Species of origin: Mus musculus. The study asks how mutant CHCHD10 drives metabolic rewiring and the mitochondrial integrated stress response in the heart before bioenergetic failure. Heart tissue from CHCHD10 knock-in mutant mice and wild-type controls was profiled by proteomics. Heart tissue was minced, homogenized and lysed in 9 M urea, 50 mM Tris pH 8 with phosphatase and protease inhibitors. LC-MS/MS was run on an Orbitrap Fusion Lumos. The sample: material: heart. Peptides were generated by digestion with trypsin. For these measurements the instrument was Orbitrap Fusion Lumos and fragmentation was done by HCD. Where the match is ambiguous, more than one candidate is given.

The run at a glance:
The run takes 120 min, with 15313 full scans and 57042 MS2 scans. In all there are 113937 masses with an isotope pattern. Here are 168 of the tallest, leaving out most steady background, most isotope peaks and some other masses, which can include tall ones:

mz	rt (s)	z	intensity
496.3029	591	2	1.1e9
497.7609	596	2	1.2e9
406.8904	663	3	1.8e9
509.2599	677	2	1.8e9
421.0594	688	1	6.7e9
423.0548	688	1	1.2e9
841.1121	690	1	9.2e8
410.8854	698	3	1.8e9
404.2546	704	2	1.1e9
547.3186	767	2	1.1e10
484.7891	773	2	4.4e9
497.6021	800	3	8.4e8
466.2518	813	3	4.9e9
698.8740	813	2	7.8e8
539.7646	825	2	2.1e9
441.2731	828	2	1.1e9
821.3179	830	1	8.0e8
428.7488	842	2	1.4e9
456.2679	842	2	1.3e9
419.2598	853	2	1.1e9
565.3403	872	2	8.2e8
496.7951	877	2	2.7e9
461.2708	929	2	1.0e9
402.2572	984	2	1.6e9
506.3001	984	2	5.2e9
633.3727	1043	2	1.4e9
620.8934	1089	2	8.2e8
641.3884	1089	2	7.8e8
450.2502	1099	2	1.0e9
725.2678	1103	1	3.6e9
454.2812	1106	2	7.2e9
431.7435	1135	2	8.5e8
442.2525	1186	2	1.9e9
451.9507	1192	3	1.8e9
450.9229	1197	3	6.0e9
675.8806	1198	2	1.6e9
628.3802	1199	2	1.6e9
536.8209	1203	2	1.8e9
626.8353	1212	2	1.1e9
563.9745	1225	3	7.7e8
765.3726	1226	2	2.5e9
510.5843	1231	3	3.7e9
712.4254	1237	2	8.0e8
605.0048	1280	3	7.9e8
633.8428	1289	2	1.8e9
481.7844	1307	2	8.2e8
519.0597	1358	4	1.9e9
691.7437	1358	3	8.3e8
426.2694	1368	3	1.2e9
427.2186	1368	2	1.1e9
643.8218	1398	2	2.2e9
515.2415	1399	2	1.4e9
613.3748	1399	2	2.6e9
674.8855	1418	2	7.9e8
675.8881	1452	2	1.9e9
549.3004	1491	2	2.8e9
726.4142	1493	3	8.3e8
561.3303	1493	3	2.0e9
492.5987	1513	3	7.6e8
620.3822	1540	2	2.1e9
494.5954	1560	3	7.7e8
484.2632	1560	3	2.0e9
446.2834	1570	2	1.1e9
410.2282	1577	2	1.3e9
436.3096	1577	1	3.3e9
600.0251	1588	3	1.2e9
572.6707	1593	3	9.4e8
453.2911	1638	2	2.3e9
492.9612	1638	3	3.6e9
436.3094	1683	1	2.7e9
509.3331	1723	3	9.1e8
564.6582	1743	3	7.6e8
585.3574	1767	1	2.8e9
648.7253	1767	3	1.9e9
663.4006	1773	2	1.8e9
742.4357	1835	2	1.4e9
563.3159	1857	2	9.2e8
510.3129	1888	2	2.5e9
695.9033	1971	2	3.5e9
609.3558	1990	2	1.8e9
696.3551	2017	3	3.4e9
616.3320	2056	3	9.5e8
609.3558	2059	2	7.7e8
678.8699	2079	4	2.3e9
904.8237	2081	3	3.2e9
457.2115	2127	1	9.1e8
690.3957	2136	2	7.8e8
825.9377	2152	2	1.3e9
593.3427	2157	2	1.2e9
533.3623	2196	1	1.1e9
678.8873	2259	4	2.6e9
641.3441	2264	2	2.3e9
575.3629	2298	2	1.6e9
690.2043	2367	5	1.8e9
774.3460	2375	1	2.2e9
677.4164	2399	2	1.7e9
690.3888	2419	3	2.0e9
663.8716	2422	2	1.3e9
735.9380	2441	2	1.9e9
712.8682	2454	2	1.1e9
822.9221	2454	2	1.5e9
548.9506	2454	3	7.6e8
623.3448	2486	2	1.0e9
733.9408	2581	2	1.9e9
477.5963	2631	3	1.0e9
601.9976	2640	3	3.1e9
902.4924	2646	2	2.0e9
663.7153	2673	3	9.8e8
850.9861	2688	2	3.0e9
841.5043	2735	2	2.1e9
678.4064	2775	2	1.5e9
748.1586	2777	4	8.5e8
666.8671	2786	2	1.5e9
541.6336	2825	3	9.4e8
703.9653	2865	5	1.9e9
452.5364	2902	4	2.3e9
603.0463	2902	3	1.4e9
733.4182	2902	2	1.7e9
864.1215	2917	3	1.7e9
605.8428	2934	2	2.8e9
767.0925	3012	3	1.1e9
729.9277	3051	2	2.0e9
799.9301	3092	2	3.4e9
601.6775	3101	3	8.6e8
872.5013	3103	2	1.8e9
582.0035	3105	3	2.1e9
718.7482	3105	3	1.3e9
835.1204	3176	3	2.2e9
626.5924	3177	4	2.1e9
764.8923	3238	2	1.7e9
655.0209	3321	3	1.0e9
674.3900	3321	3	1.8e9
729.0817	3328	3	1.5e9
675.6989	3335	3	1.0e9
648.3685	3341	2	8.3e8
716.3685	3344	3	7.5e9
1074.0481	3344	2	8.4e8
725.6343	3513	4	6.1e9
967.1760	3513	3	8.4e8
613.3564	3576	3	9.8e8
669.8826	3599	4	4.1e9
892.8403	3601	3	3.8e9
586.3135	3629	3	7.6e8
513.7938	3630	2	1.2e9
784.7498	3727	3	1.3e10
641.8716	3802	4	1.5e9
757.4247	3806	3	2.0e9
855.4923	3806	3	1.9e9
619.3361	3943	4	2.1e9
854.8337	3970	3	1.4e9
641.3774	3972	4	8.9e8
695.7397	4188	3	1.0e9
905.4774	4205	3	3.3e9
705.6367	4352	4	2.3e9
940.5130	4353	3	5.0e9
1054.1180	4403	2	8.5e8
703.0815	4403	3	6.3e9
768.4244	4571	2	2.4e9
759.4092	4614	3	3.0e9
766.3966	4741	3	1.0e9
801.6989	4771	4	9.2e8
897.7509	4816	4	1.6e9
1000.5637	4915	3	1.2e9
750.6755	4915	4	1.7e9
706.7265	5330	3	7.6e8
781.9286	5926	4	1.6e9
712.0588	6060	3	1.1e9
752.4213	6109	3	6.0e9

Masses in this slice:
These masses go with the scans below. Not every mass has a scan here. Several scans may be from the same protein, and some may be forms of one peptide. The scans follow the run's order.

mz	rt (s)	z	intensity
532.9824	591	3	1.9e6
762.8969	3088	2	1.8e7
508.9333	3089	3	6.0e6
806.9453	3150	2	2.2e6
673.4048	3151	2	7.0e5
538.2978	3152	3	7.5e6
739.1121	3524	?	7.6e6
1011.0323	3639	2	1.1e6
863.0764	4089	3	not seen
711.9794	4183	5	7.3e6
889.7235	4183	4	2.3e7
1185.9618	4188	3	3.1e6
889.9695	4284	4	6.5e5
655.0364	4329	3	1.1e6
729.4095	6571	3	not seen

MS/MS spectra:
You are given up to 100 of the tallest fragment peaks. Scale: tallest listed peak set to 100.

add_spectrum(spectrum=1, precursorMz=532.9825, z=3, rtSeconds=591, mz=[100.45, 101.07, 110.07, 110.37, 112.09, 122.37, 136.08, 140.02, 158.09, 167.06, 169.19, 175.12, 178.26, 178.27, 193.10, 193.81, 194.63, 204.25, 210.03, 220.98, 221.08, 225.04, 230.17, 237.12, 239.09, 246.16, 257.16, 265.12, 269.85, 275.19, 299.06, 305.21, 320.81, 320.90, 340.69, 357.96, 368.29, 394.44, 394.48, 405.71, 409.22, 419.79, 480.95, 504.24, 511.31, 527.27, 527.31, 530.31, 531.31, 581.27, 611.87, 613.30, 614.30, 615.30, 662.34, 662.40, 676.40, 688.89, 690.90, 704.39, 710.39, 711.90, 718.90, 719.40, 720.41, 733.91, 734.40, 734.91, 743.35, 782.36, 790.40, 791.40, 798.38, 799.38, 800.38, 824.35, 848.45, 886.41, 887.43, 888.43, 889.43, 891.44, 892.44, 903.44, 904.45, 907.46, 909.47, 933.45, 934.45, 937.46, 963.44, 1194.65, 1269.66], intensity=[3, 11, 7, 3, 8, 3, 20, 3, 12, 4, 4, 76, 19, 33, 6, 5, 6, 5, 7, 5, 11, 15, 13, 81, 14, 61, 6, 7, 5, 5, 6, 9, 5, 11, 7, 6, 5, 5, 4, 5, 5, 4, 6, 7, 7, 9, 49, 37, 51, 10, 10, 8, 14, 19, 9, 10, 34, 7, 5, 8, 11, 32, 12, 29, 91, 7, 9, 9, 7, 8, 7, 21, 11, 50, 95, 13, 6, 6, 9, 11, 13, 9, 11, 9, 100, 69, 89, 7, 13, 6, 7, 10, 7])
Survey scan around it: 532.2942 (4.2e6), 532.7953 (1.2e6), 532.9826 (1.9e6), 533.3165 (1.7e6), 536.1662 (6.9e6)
Putative peptide: no confident match

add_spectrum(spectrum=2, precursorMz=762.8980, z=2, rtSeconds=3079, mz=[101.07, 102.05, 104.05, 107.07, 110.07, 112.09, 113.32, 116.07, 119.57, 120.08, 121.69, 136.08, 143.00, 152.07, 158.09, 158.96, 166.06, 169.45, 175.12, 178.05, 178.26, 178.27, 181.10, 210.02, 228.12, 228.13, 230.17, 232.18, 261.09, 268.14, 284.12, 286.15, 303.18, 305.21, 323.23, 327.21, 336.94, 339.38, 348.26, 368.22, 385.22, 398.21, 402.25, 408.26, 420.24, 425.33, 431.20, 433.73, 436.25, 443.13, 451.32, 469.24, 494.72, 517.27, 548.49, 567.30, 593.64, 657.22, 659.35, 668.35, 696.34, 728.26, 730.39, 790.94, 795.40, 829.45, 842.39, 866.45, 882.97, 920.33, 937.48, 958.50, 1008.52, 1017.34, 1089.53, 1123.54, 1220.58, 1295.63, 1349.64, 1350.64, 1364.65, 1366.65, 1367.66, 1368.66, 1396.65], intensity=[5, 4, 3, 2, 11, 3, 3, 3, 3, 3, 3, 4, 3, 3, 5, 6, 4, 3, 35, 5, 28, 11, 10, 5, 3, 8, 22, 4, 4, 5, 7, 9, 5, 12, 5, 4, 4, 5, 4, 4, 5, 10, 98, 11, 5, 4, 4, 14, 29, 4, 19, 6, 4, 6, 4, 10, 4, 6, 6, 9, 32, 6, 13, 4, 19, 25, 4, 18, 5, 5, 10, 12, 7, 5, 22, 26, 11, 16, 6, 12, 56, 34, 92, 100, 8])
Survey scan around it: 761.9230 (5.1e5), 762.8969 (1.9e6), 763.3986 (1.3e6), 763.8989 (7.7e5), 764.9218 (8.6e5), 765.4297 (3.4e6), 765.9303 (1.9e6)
Putative peptide: [+304.2071]-MMEVAAADVQR - high
Source protein: Cytosolic non-specific dipeptidase (Cndp2, Q9D1A2)
Fragment ions: 402.25: y3; 175.12: y1; 696.34: b3; 436.25: b1; 1123.54: b8; 829.45: y8; 1089.53: y10; 795.40: b4; 866.45: b5; 730.39: y7; 305.21: tag ion; 958.50: y9; 408.26: a1; 567.30: b2; 937.48: b6; 668.35: a3; 286.15: y2-NH3; 1008.52: b7; 517.27: y4; 659.35: y6; 385.22: y3-NH3; 303.18: y2; 158.09: y1-NH3; 101.07: Imm-Q; 431.20: internal-MEVA; 102.05: Imm-E; 112.09: Imm-R-NH3; 104.05: Imm-M

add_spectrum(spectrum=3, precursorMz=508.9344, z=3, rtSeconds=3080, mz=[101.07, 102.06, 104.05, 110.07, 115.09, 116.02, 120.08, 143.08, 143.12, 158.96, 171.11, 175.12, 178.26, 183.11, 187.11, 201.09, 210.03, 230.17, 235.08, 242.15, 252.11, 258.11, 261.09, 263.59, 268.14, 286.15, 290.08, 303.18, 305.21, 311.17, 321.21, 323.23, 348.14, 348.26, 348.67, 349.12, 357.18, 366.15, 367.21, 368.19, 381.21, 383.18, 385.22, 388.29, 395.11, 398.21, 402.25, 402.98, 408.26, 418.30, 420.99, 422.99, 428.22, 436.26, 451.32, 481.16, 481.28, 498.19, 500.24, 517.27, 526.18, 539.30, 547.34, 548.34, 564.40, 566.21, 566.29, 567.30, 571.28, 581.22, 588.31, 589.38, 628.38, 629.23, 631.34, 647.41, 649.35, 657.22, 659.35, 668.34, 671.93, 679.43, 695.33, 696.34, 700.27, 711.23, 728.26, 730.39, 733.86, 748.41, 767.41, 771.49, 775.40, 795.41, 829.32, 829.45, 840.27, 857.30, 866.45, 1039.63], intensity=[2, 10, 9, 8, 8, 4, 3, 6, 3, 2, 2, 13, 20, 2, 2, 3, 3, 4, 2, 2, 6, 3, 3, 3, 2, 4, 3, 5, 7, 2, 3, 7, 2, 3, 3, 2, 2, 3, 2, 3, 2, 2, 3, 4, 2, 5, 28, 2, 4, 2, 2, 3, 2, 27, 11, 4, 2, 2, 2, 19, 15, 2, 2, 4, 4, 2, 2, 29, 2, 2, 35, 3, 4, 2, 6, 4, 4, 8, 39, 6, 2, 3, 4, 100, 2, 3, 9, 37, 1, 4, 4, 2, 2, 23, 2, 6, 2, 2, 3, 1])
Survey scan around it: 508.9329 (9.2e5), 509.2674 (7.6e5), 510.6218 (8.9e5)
The same neutral mass as scan 2, at another charge and at about the same time. The peaks in common include that scan's b5, y1, y2, y3, y4, y6, y7 and y8.
Putative peptide: [+304.2071]-MMEVAAADVQR - high
Source protein: Cytosolic non-specific dipeptidase (Cndp2, Q9D1A2)
Fragment ions: 696.34: b3; 659.35: y6; 730.39: y7; 588.31: y5; 567.30: b2; 402.25: y3; 436.26: b1; 795.41: b4; 517.27: y4; 175.12: y1; 102.06: Imm-E; 104.05: Imm-M; 115.09: internal-AA-CO; 305.21: tag ion; 143.08: internal-AA; 668.34: a3; 829.45: y8; 303.18: y2; 767.41: a4; 286.15: y2-NH3; 408.26: a1; 258.11: internal-AAD; 866.45: b5; 261.09: internal-ME; 385.22: y3-NH3; 143.12: internal-VA-CO; 171.11: internal-VA; 539.30: a2; 571.28: y5-NH3; 357.18: internal-AADV; 101.07: Imm-Q; 242.15: internal-VAA; 500.24: y4-NH3

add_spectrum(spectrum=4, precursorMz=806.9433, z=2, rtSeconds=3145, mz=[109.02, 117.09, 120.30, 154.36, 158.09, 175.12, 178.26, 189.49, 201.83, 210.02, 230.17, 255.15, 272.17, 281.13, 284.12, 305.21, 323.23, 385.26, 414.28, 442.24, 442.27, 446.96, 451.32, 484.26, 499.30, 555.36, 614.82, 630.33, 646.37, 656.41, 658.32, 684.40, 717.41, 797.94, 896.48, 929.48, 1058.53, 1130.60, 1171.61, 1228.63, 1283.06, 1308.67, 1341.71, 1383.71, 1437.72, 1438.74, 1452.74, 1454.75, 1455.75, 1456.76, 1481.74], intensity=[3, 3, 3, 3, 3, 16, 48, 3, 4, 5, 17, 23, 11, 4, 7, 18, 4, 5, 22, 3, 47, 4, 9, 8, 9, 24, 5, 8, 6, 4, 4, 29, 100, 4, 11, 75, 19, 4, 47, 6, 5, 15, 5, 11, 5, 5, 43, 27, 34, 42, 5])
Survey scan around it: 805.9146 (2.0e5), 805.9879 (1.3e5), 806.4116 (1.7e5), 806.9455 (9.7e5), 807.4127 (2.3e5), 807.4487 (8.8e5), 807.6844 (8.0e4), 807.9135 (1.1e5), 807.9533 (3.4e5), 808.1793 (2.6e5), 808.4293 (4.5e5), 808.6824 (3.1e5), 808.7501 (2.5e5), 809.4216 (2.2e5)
Putative peptide: [+304.2071]-HLEPDAFGGLPR - high
Source protein: Carboxypeptidase N subunit 2 (Cpn2, Q9DBB9)
Fragment ions: 717.41: y7; 929.48: y9; 442.27: b1; 1171.61: b8; 684.40: b3; 555.36: b2; 255.15: y2-NH3; 414.28: a1; 1058.53: y10; 305.21: tag ion; 175.12: y1; 272.17: y2; 896.48: b5; 499.30: y5; 484.26: b6²⁺; 284.12: internal-PDA; 646.37: y6; 1228.63: b9; 614.82: b9²⁺; 385.26: y3; 1341.71: b10; 656.41: a3; 797.94: p-H2O²⁺; 158.09: y1-NH3

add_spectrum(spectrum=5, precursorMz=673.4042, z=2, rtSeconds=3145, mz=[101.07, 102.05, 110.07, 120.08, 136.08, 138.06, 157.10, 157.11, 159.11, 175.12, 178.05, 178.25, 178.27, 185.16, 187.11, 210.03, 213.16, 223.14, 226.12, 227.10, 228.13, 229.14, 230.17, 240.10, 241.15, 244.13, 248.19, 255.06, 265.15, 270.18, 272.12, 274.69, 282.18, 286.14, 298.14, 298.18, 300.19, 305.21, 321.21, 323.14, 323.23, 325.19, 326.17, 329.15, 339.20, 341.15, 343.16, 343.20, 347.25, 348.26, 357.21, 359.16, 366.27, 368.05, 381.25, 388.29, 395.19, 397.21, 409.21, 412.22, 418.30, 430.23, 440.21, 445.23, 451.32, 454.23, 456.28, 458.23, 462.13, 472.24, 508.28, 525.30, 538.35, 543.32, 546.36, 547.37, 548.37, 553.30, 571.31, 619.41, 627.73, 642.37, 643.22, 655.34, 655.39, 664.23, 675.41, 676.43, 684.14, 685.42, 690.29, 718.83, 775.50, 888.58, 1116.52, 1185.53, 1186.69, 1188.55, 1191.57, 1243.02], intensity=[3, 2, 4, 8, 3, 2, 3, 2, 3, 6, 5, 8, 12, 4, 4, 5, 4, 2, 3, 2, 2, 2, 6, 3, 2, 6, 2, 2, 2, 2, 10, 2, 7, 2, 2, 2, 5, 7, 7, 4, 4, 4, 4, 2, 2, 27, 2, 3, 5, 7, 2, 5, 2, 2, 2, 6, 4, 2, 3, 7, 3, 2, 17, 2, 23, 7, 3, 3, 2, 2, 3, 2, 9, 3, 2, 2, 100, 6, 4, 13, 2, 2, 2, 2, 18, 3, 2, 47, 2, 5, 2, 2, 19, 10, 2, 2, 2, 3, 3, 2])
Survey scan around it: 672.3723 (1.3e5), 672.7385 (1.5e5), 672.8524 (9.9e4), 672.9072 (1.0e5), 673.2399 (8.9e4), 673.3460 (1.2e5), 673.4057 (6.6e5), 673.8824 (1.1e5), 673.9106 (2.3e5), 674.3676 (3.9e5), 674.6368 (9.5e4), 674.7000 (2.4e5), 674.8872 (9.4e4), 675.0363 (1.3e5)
Putative peptide: DGVSVLVGAPK[+304.2071] - high
Source protein: Integrin alpha-5 (Itga5, P11688)
Fragment ions: 548.37: y2; 676.43: y4; 341.15: b4-H2O; 451.32: y1; 775.50: y5; 440.21: b5-H2O; 619.41: y3; 888.58: y6; 272.12: b3; 305.21: tag ion; 282.18: internal-SVL-H2O; 244.13: a3; 553.30: b6-H2O; 359.16: b4; 300.19: internal-SVL; 325.19: internal-VGAP; 185.16: internal-VL-CO; 187.11: internal-VS; 213.16: internal-VL; 571.31: b6; 543.32: a6; 226.12: internal-GAP; 458.23: b5; 343.20: internal-GVSV; 157.10: internal-GV; 159.11: internal-VS-CO; 430.23: a5; 228.13: internal-VGA; 270.18: internal-LVG

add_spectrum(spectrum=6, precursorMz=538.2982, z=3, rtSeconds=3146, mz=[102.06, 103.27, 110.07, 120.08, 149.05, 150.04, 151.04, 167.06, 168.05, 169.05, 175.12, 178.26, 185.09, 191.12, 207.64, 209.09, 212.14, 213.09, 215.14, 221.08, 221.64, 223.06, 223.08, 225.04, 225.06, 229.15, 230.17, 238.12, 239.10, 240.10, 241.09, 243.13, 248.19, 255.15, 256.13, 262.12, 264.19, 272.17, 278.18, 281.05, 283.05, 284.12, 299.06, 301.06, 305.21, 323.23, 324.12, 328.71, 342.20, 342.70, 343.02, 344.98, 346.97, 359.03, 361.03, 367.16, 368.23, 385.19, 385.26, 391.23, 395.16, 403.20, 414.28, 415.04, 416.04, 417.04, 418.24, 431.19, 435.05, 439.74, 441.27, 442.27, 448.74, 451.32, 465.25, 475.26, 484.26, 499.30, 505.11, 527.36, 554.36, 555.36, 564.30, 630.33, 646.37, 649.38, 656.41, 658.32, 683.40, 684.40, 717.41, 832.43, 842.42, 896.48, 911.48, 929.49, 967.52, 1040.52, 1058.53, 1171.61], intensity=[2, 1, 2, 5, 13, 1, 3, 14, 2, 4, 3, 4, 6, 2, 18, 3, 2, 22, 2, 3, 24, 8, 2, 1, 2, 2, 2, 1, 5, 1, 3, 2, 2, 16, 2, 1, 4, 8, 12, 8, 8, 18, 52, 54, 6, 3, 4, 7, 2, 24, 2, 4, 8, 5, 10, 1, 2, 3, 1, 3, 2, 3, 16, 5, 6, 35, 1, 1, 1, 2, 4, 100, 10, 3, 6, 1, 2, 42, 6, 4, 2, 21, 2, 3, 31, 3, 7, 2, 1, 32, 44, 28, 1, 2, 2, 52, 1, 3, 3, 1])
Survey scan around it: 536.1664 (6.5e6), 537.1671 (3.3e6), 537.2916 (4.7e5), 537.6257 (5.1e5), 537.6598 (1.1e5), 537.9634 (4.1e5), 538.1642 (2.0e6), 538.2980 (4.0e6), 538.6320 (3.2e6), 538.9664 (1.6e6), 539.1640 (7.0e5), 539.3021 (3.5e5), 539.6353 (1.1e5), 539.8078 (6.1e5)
The same neutral mass as scan 4, in a different charge state and at about the same time. Shared peaks include scan 4's y1, y2, y3, y5, y6, y7, y9 and y10.
Putative peptide: [+304.2071]-HLEPDAFGGLPR - high
Source protein: Carboxypeptidase N subunit 2 (Cpn2, Q9DBB9)
Fragment ions: 442.27: b1; 929.49: y9; 717.41: y7; 499.30: y5; 684.40: b3; 646.37: y6; 832.43: y8; 221.64: b1²⁺; 342.70: b3²⁺; 213.09: internal-PD; 555.36: b2; 284.12: internal-PDA; 414.28: a1; 255.15: y2-NH3; 278.18: b2²⁺; 448.74: b5²⁺; 272.17: y2; 656.41: a3; 465.25: y9²⁺; 305.21: tag ion; 185.09: internal-PD-CO; 120.08: Imm-F; 527.36: a2; 1040.52: y10-H2O; 175.12: y1; 391.23: b4²⁺; 1058.53: y10; 102.06: Imm-E; 484.26: b6²⁺; 439.74: b5-H2O²⁺; 243.13: internal-LE; 110.07: Imm-H; 911.48: y9-H2O; 368.23: y3-NH3; 896.48: b5; 215.14: internal-LE-CO; 431.19: internal-PDAF; 385.26: y3; 262.12: internal-FGG; 967.52: b6; 1171.61: b8; 475.26: b6-H2O²⁺

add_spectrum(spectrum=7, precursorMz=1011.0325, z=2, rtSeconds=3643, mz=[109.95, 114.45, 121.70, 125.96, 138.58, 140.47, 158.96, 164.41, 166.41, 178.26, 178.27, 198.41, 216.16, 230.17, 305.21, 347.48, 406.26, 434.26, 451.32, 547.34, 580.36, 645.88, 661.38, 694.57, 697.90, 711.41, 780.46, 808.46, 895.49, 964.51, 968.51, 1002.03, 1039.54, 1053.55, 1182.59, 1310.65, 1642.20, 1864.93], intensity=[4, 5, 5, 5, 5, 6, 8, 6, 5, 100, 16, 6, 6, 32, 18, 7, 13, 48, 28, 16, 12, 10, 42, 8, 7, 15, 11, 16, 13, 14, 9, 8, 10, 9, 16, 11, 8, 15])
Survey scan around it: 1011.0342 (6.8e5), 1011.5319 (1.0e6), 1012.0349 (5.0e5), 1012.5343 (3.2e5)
Putative peptide: [+304.2071]-ELNFSSAEQMEK[+304.2071] - high
Source protein: Retinal rod rhodopsin-sensitive cGMP 3',5'-cyclic phosphodiesterase subunit delta (Pde6d, O55057)
Fragment ions: 434.26: b1; 661.38: b3; 451.32: y1; 305.21: tag ion; 547.34: b2; 808.46: b4; 1182.59: b8; 711.41: y3; 964.51: b6-H2O; 895.49: b5; 406.26: a1; 580.36: y2; 780.46: a4; 1310.65: b9; 1039.54: y6; 968.51: y5; 1053.55: b7; 1002.03: p-H2O²⁺

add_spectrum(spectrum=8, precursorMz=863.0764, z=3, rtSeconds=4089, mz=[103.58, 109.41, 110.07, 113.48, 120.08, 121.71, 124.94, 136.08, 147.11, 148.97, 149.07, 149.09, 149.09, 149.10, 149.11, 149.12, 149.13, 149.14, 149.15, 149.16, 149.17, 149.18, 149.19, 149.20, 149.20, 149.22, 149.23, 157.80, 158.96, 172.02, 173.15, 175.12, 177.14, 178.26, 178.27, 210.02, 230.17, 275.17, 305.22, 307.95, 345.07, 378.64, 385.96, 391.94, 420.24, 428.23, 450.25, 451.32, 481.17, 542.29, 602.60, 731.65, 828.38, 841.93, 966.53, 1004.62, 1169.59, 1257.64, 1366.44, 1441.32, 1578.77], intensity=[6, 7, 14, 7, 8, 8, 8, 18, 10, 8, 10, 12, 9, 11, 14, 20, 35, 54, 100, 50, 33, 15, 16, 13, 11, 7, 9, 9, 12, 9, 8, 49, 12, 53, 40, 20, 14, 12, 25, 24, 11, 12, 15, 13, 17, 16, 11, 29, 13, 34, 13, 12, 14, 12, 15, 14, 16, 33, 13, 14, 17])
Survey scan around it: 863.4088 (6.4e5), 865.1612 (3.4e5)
Putative peptide: unknown

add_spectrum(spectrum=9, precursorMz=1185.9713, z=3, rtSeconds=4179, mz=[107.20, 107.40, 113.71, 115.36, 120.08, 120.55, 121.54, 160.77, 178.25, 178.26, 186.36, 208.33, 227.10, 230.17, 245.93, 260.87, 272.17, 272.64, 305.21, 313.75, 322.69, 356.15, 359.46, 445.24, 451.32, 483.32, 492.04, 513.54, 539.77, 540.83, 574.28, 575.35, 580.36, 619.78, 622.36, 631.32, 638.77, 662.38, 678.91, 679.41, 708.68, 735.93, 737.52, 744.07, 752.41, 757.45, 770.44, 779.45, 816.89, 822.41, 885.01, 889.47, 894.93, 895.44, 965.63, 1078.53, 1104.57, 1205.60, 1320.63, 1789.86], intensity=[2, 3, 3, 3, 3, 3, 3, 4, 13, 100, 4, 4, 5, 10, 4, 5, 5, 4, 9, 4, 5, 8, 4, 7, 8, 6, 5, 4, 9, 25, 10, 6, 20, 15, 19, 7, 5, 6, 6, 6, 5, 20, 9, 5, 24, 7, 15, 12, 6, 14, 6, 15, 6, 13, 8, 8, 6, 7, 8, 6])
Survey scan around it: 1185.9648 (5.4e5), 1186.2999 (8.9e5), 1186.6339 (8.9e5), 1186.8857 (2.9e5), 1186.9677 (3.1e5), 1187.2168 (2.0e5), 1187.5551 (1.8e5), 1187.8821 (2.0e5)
Putative peptide: [+304.2071]-K[+304.2071]LDDYLNSPLPEEIDTNTHGDEK[+304.2071] - fairly high
Source protein: Chloride intracellular channel protein 5 (Clic5, Q8BXK9)
Fragment ions: 540.83: b4²⁺; 752.41: y4; 580.36: y2; 735.93: b7²⁺; 622.36: b5²⁺; 770.44: b8-H2O²⁺; 889.47: y5; 779.45: b8²⁺; 737.52: b1; 305.21: tag ion; 356.15: internal-PEE; 965.63: b3; 1320.63: y9; 451.32: y1; 445.24: y5²⁺; 1205.60: y8; 483.32: b3²⁺; 894.93: y13²⁺; 1104.57: y7; 679.41: b6²⁺ iso1; 678.91: b6²⁺

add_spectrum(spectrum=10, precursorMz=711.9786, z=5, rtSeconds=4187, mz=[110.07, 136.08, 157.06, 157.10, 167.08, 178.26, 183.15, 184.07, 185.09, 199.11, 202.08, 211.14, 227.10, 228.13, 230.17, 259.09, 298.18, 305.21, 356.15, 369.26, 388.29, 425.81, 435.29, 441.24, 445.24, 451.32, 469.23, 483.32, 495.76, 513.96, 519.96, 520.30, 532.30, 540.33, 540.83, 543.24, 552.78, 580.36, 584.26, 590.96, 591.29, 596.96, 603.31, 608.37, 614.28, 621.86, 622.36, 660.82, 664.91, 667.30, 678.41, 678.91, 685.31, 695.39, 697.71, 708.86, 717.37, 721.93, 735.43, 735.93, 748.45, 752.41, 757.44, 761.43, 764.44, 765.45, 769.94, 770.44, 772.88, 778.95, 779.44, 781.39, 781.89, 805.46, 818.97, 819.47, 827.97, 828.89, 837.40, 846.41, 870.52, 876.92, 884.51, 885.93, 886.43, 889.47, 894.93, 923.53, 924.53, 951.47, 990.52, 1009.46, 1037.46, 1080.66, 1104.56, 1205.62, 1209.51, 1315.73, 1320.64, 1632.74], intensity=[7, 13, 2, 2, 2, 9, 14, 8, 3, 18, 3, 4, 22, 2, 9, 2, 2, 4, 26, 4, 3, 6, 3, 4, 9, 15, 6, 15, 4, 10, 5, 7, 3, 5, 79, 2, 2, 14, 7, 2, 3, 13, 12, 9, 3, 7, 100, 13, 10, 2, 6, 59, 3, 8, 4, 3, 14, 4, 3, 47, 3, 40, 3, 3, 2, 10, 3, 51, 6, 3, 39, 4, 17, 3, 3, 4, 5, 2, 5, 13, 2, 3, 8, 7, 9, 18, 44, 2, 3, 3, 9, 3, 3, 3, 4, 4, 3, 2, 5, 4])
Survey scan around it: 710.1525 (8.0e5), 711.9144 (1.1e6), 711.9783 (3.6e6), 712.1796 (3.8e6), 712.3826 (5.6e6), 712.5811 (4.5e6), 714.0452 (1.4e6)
Same neutral mass as scan 9, at another charge and at about the same time. Recurring here: scan 9's y2, y4, y5, y5²⁺, y7, y8, y9 and y13²⁺.
Putative peptide: [+304.2071]-K[+304.2071]LDDYLNSPLPEEIDTNTHGDEK[+304.2071] - high
Source protein: Chloride intracellular channel protein 5 (Clic5, Q8BXK9)
Fragment ions: 622.36: b5²⁺; 540.83: b4²⁺; 678.91: b6²⁺; 770.44: b8-H2O²⁺; 735.93: b7²⁺; 894.93: y13²⁺; 752.41: y4; 779.44: b8²⁺; 356.15: internal-PEE; 227.10: internal-PE; 889.47: y5; 199.11: internal-PE-CO; 781.89: y11²⁺; 483.32: b3²⁺; 451.32: y1; 183.15: internal-PL-CO; 717.37: y10²⁺; 580.36: y2; 596.96: y13³⁺; 660.82: y9²⁺; 846.41: y12²⁺; 136.08: Imm-Y; 603.31: y8²⁺; 445.24: y5²⁺; 886.43: y13-NH3²⁺; 990.52: y6; 695.39: y3; 884.51: b10²⁺; 184.07: internal-NS-H2O; 110.07: Imm-H; 584.26: internal-PEEID; 885.93: y13-H2O²⁺; 469.23: internal-LPEE; 772.88: y11-H2O²⁺; 425.81: b2²⁺; 1320.64: y9; 827.97: b9²⁺; 837.40: y12-H2O²⁺; 369.26: b1²⁺; 819.47: b9-H2O²⁺ iso1; 1205.62: y8; 211.14: internal-PL; 305.21: tag ion; 1104.56: y7; 495.76: y6²⁺; 685.31: internal-PEEIDT; 202.08: internal-NS; 708.86: y10-NH3²⁺; 951.47: y14²⁺; 818.97: b9-H2O²⁺; 185.09: internal-SP; 924.53: b11-NH3²⁺; 1080.66: b4; 157.10: internal-SP-CO; 259.09: internal-EE; 228.13: internal-LN; 552.78: y7²⁺; 298.18: internal-SPL; 167.08: internal-SP-H2O

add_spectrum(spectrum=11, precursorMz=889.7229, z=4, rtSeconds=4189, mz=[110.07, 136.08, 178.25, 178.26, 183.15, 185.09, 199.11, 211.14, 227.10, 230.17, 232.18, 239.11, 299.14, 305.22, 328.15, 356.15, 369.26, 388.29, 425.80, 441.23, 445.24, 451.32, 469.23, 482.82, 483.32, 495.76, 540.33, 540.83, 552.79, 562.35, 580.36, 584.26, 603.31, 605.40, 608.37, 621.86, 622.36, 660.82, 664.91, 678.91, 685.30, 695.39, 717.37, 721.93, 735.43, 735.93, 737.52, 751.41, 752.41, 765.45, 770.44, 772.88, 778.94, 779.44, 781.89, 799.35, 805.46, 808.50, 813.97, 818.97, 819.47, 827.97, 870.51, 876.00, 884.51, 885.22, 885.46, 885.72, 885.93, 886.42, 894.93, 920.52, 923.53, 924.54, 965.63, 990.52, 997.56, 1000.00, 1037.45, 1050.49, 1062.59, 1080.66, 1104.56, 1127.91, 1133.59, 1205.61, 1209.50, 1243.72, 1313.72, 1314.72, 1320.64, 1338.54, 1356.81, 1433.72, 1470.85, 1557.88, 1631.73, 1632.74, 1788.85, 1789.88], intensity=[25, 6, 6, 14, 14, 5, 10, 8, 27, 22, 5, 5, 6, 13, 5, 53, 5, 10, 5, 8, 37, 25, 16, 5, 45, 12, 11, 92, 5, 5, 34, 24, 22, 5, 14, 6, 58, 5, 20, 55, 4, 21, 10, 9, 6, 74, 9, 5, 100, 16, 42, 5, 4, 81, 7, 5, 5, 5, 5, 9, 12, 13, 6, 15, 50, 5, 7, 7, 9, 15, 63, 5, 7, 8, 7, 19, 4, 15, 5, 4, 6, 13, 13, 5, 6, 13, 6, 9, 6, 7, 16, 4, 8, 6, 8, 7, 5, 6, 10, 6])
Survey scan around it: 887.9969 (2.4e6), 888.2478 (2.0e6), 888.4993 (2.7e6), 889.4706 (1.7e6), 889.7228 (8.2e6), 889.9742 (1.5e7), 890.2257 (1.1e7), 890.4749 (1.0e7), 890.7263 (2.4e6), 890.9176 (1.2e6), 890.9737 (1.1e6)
The same neutral mass as scan 10, at another charge and at about the same time. The peaks in common include scan 10's y7²⁺, y8, y8²⁺, y9, y9²⁺, y10²⁺, y11²⁺ and y13²⁺.
Putative peptide: [+304.2071]-K[+304.2071]LDDYLNSPLPEEIDTNTHGDEK[+304.2071] - high
Source protein: Chloride intracellular channel protein 5 (Clic5, Q8BXK9)
Fragment ions: 752.41: y4; 540.83: b4²⁺; 779.44: b8²⁺; 735.93: b7²⁺; 894.93: y13²⁺; 622.36: b5²⁺; 678.91: b6²⁺; 356.15: internal-PEE; 884.51: b10²⁺; 483.32: b3²⁺; 770.44: b8-H2O²⁺; 445.24: y5²⁺; 580.36: y2; 227.10: internal-PE; 110.07: Imm-H; 451.32: y1; 584.26: internal-PEEID; 603.31: y8²⁺; 695.39: y3; 990.52: y6; 1320.64: y9; 469.23: internal-LPEE; 886.42: y13-NH3²⁺; 876.00: b10-NH3²⁺; 1000.00: y15²⁺; 183.15: internal-PL-CO; 1080.66: b4; 1205.61: y8; 827.97: b9²⁺; 305.22: tag ion; 1104.56: y7; 819.47: b9-H2O²⁺ iso1; 495.76: y6²⁺; 199.11: internal-PE-CO; 1788.85: y13; 717.37: y10²⁺; 885.93: y13-H2O²⁺; 737.52: b1; 1243.72: b5; 818.97: b9-H2O²⁺; 1356.81: b6; 211.14: internal-PL; 1470.85: b7; 1557.88: b8; 885.46: p-NH3⁴⁺; 965.63: b3; 885.72: p-NH3⁴⁺ iso1; 781.89: y11²⁺; 299.14: internal-NSP; 136.08: Imm-Y; 1433.72: y10; 885.22: p-H2O⁴⁺; 660.82: y9²⁺; 369.26: b1²⁺; 185.09: internal-SP; 552.79: y7²⁺; 562.35: y2-H2O; 425.80: b2²⁺; 772.88: y11-H2O²⁺; 239.11: internal-TH; 685.30: internal-PEEIDT; 997.56: b12²⁺

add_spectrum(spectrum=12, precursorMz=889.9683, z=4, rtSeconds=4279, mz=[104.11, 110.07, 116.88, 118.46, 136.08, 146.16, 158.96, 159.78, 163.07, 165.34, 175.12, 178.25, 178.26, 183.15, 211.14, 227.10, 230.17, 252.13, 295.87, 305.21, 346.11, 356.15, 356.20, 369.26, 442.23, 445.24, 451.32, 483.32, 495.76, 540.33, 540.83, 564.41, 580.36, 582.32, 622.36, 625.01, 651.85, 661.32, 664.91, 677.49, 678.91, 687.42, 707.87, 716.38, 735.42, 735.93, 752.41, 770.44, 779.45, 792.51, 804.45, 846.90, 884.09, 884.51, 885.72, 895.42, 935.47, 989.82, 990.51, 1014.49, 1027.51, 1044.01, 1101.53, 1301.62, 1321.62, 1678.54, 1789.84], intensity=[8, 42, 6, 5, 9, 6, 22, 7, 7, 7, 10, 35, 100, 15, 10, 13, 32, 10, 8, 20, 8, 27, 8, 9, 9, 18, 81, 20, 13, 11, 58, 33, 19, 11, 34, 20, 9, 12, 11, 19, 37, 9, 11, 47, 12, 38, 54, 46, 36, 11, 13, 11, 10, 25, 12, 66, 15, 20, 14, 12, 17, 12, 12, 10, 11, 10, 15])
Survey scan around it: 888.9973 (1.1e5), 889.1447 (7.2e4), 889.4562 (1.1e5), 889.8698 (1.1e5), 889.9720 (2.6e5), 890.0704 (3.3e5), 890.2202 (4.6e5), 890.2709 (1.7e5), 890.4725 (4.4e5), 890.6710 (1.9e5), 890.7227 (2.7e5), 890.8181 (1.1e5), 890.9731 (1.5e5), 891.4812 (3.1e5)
Against scan 9, this peptide measures about 0.95 Da heavier. Recurring here: that scan's b5²⁺, b6²⁺, b7²⁺, b8²⁺, y1, y2, y4 and y5²⁺. Moved by the same mass, divided by the ion's charge: scan 9's y13²⁺ to 895.42.
Putative peptide: [+304.2071]-K[+304.2071]LDDYLNSPLPEEIDTN[+0.9840]THGDEK[+304.2071] - fairly high
Source protein: Chloride intracellular channel protein 5 (Clic5, Q8BXK9)
Fragment ions: 451.32: y1; 895.42: y13²⁺; 540.83: b4²⁺; 752.41: y4; 770.44: b8-H2O²⁺; 110.07: Imm-H; 735.93: b7²⁺; 678.91: b6²⁺; 779.45: b8²⁺; 622.36: b5²⁺; 356.15: internal-PEE; 884.51: b10²⁺; 483.32: b3²⁺; 305.21: tag ion; 580.36: y2; 445.24: y5²⁺; 1789.84: y13; 183.15: internal-PL-CO; 227.10: internal-PE; 495.76: y6²⁺; 661.32: y9²⁺; 885.72: p-NH3⁴⁺; 1044.01: y16²⁺; 1321.62: y9; 846.90: y12²⁺; 211.14: internal-PL; 136.08: Imm-Y; 369.26: b1²⁺

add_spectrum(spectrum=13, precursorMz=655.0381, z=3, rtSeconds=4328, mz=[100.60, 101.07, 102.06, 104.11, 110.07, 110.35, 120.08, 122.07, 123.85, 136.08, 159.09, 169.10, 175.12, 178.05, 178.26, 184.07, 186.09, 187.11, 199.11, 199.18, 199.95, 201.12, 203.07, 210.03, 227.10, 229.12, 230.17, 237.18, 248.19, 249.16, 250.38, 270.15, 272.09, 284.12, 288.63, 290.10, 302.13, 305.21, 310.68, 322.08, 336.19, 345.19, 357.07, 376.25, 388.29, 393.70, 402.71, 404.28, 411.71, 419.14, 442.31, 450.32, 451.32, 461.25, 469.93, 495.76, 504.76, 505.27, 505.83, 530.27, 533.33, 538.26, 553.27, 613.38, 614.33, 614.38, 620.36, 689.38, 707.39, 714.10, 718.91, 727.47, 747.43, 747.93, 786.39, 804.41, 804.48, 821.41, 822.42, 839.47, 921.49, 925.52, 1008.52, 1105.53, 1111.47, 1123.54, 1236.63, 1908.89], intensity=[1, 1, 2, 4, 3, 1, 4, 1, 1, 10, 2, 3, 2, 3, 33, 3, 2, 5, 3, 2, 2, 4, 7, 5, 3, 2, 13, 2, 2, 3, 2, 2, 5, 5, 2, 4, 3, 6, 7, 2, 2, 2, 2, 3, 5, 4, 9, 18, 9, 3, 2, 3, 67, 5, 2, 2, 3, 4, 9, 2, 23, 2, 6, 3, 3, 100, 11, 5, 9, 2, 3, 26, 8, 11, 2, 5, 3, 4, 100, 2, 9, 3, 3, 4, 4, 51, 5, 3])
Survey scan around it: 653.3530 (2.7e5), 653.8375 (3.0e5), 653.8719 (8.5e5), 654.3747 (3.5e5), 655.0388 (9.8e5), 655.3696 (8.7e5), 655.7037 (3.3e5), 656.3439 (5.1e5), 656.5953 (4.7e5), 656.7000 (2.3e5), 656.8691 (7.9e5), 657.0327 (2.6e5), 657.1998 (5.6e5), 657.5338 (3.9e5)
Putative peptide: [+304.2071]-VESSDVSDLLYK[+304.2071] - high
Source protein: Proteasome subunit beta type-8 (Psmb8, P28063)
Fragment ions: 614.38: y2; 822.42: b5; 451.32: y1; 1123.54: b8; 727.47: y3; 533.33: b2; 404.28: b1; 620.36: b3; 136.08: Imm-Y; 707.39: b4; 921.49: b6; 203.07: internal-SD; 305.21: tag ion; 187.11: internal-VS; 1236.63: b9; 284.12: internal-SDV-H2O; 689.38: b4-H2O; 272.09: internal-SSD-H2O; 804.41: b5-H2O; 290.10: internal-SSD; 505.27: internal-DLLY; 1105.53: b8-H2O; 201.12: internal-DL-CO; 302.13: internal-SDV; 1008.52: b7; 419.14: internal-ESSD; 169.10: internal-VS-H2O; 229.12: internal-DL; 102.06: Imm-E

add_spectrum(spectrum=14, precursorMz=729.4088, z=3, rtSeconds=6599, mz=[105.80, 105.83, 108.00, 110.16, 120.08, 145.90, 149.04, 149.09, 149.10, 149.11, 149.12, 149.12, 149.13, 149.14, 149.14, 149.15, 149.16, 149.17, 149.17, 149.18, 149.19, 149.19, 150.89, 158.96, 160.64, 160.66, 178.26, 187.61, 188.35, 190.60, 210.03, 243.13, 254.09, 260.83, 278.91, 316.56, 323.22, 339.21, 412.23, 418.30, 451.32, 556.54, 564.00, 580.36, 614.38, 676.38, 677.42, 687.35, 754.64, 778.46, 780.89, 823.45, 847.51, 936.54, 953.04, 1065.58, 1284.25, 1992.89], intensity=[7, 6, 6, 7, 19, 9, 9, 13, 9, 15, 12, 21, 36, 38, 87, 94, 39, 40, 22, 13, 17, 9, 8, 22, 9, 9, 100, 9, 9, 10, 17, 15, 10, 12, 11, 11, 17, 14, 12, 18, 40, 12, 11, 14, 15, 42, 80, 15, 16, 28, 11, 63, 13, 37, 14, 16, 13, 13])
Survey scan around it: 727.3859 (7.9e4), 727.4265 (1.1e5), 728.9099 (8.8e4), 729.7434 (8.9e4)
Putative peptide: [+304.2071]-IEEFLEETLTPEK[+304.2071] - high
Source protein: Chloride intracellular channel protein 5 (Clic5, Q8BXK9)
Fragment ions: 677.42: y3; 823.45: b4; 676.38: b3; 451.32: y1; 936.54: b5; 778.46: y4; 120.08: Imm-F; 418.30: b1; 1065.58: b6; 339.21: y3²⁺; 580.36: y2

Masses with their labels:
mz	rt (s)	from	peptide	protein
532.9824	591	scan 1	not assigned	-
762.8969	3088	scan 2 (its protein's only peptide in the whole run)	[+304.2071]-MMEVAAADVQR	Cndp2 (rests on one peptide)
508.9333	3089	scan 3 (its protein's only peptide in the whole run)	[+304.2071]-MMEVAAADVQR	Cndp2 (rests on one peptide)
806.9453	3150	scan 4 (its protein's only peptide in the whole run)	[+304.2071]-HLEPDAFGGLPR	Cpn2 (rests on one peptide)
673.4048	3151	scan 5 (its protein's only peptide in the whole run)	DGVSVLVGAPK[+304.2071]	Itga5 (rests on one peptide)
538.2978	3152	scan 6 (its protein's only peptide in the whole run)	[+304.2071]-HLEPDAFGGLPR	Cpn2 (rests on one peptide)
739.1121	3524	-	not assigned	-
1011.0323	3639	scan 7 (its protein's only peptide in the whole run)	[+304.2071]-ELNFSSAEQMEK[+304.2071]	Pde6d (rests on one peptide)
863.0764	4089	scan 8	not assigned	-
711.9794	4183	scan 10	[+304.2071]-K[+304.2071]LDDYLNSPLPEEIDTNTHGDEK[+304.2071]	Clic5
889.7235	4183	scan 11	[+304.2071]-K[+304.2071]LDDYLNSPLPEEIDTNTHGDEK[+304.2071]	Clic5
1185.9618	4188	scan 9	[+304.2071]-K[+304.2071]LDDYLNSPLPEEIDTNTHGDEK[+304.2071]	Clic5
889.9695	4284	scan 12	[+304.2071]-K[+304.2071]LDDYLNSPLPEEIDTN[+0.9840]THGDEK[+304.2071]	Clic5
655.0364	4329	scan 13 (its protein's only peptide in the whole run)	[+304.2071]-VESSDVSDLLYK[+304.2071]	Psmb8 (rests on one peptide)
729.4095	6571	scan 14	[+304.2071]-IEEFLEETLTPEK[+304.2071]	Clic5

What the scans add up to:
- Scans 9, 10, 11, 12 and 14: 2 peptides of Chloride intracellular channel protein 5 (Clic5, Q8BXK9). These scans cover residues 88-100 and 147-169 of its 251 residues.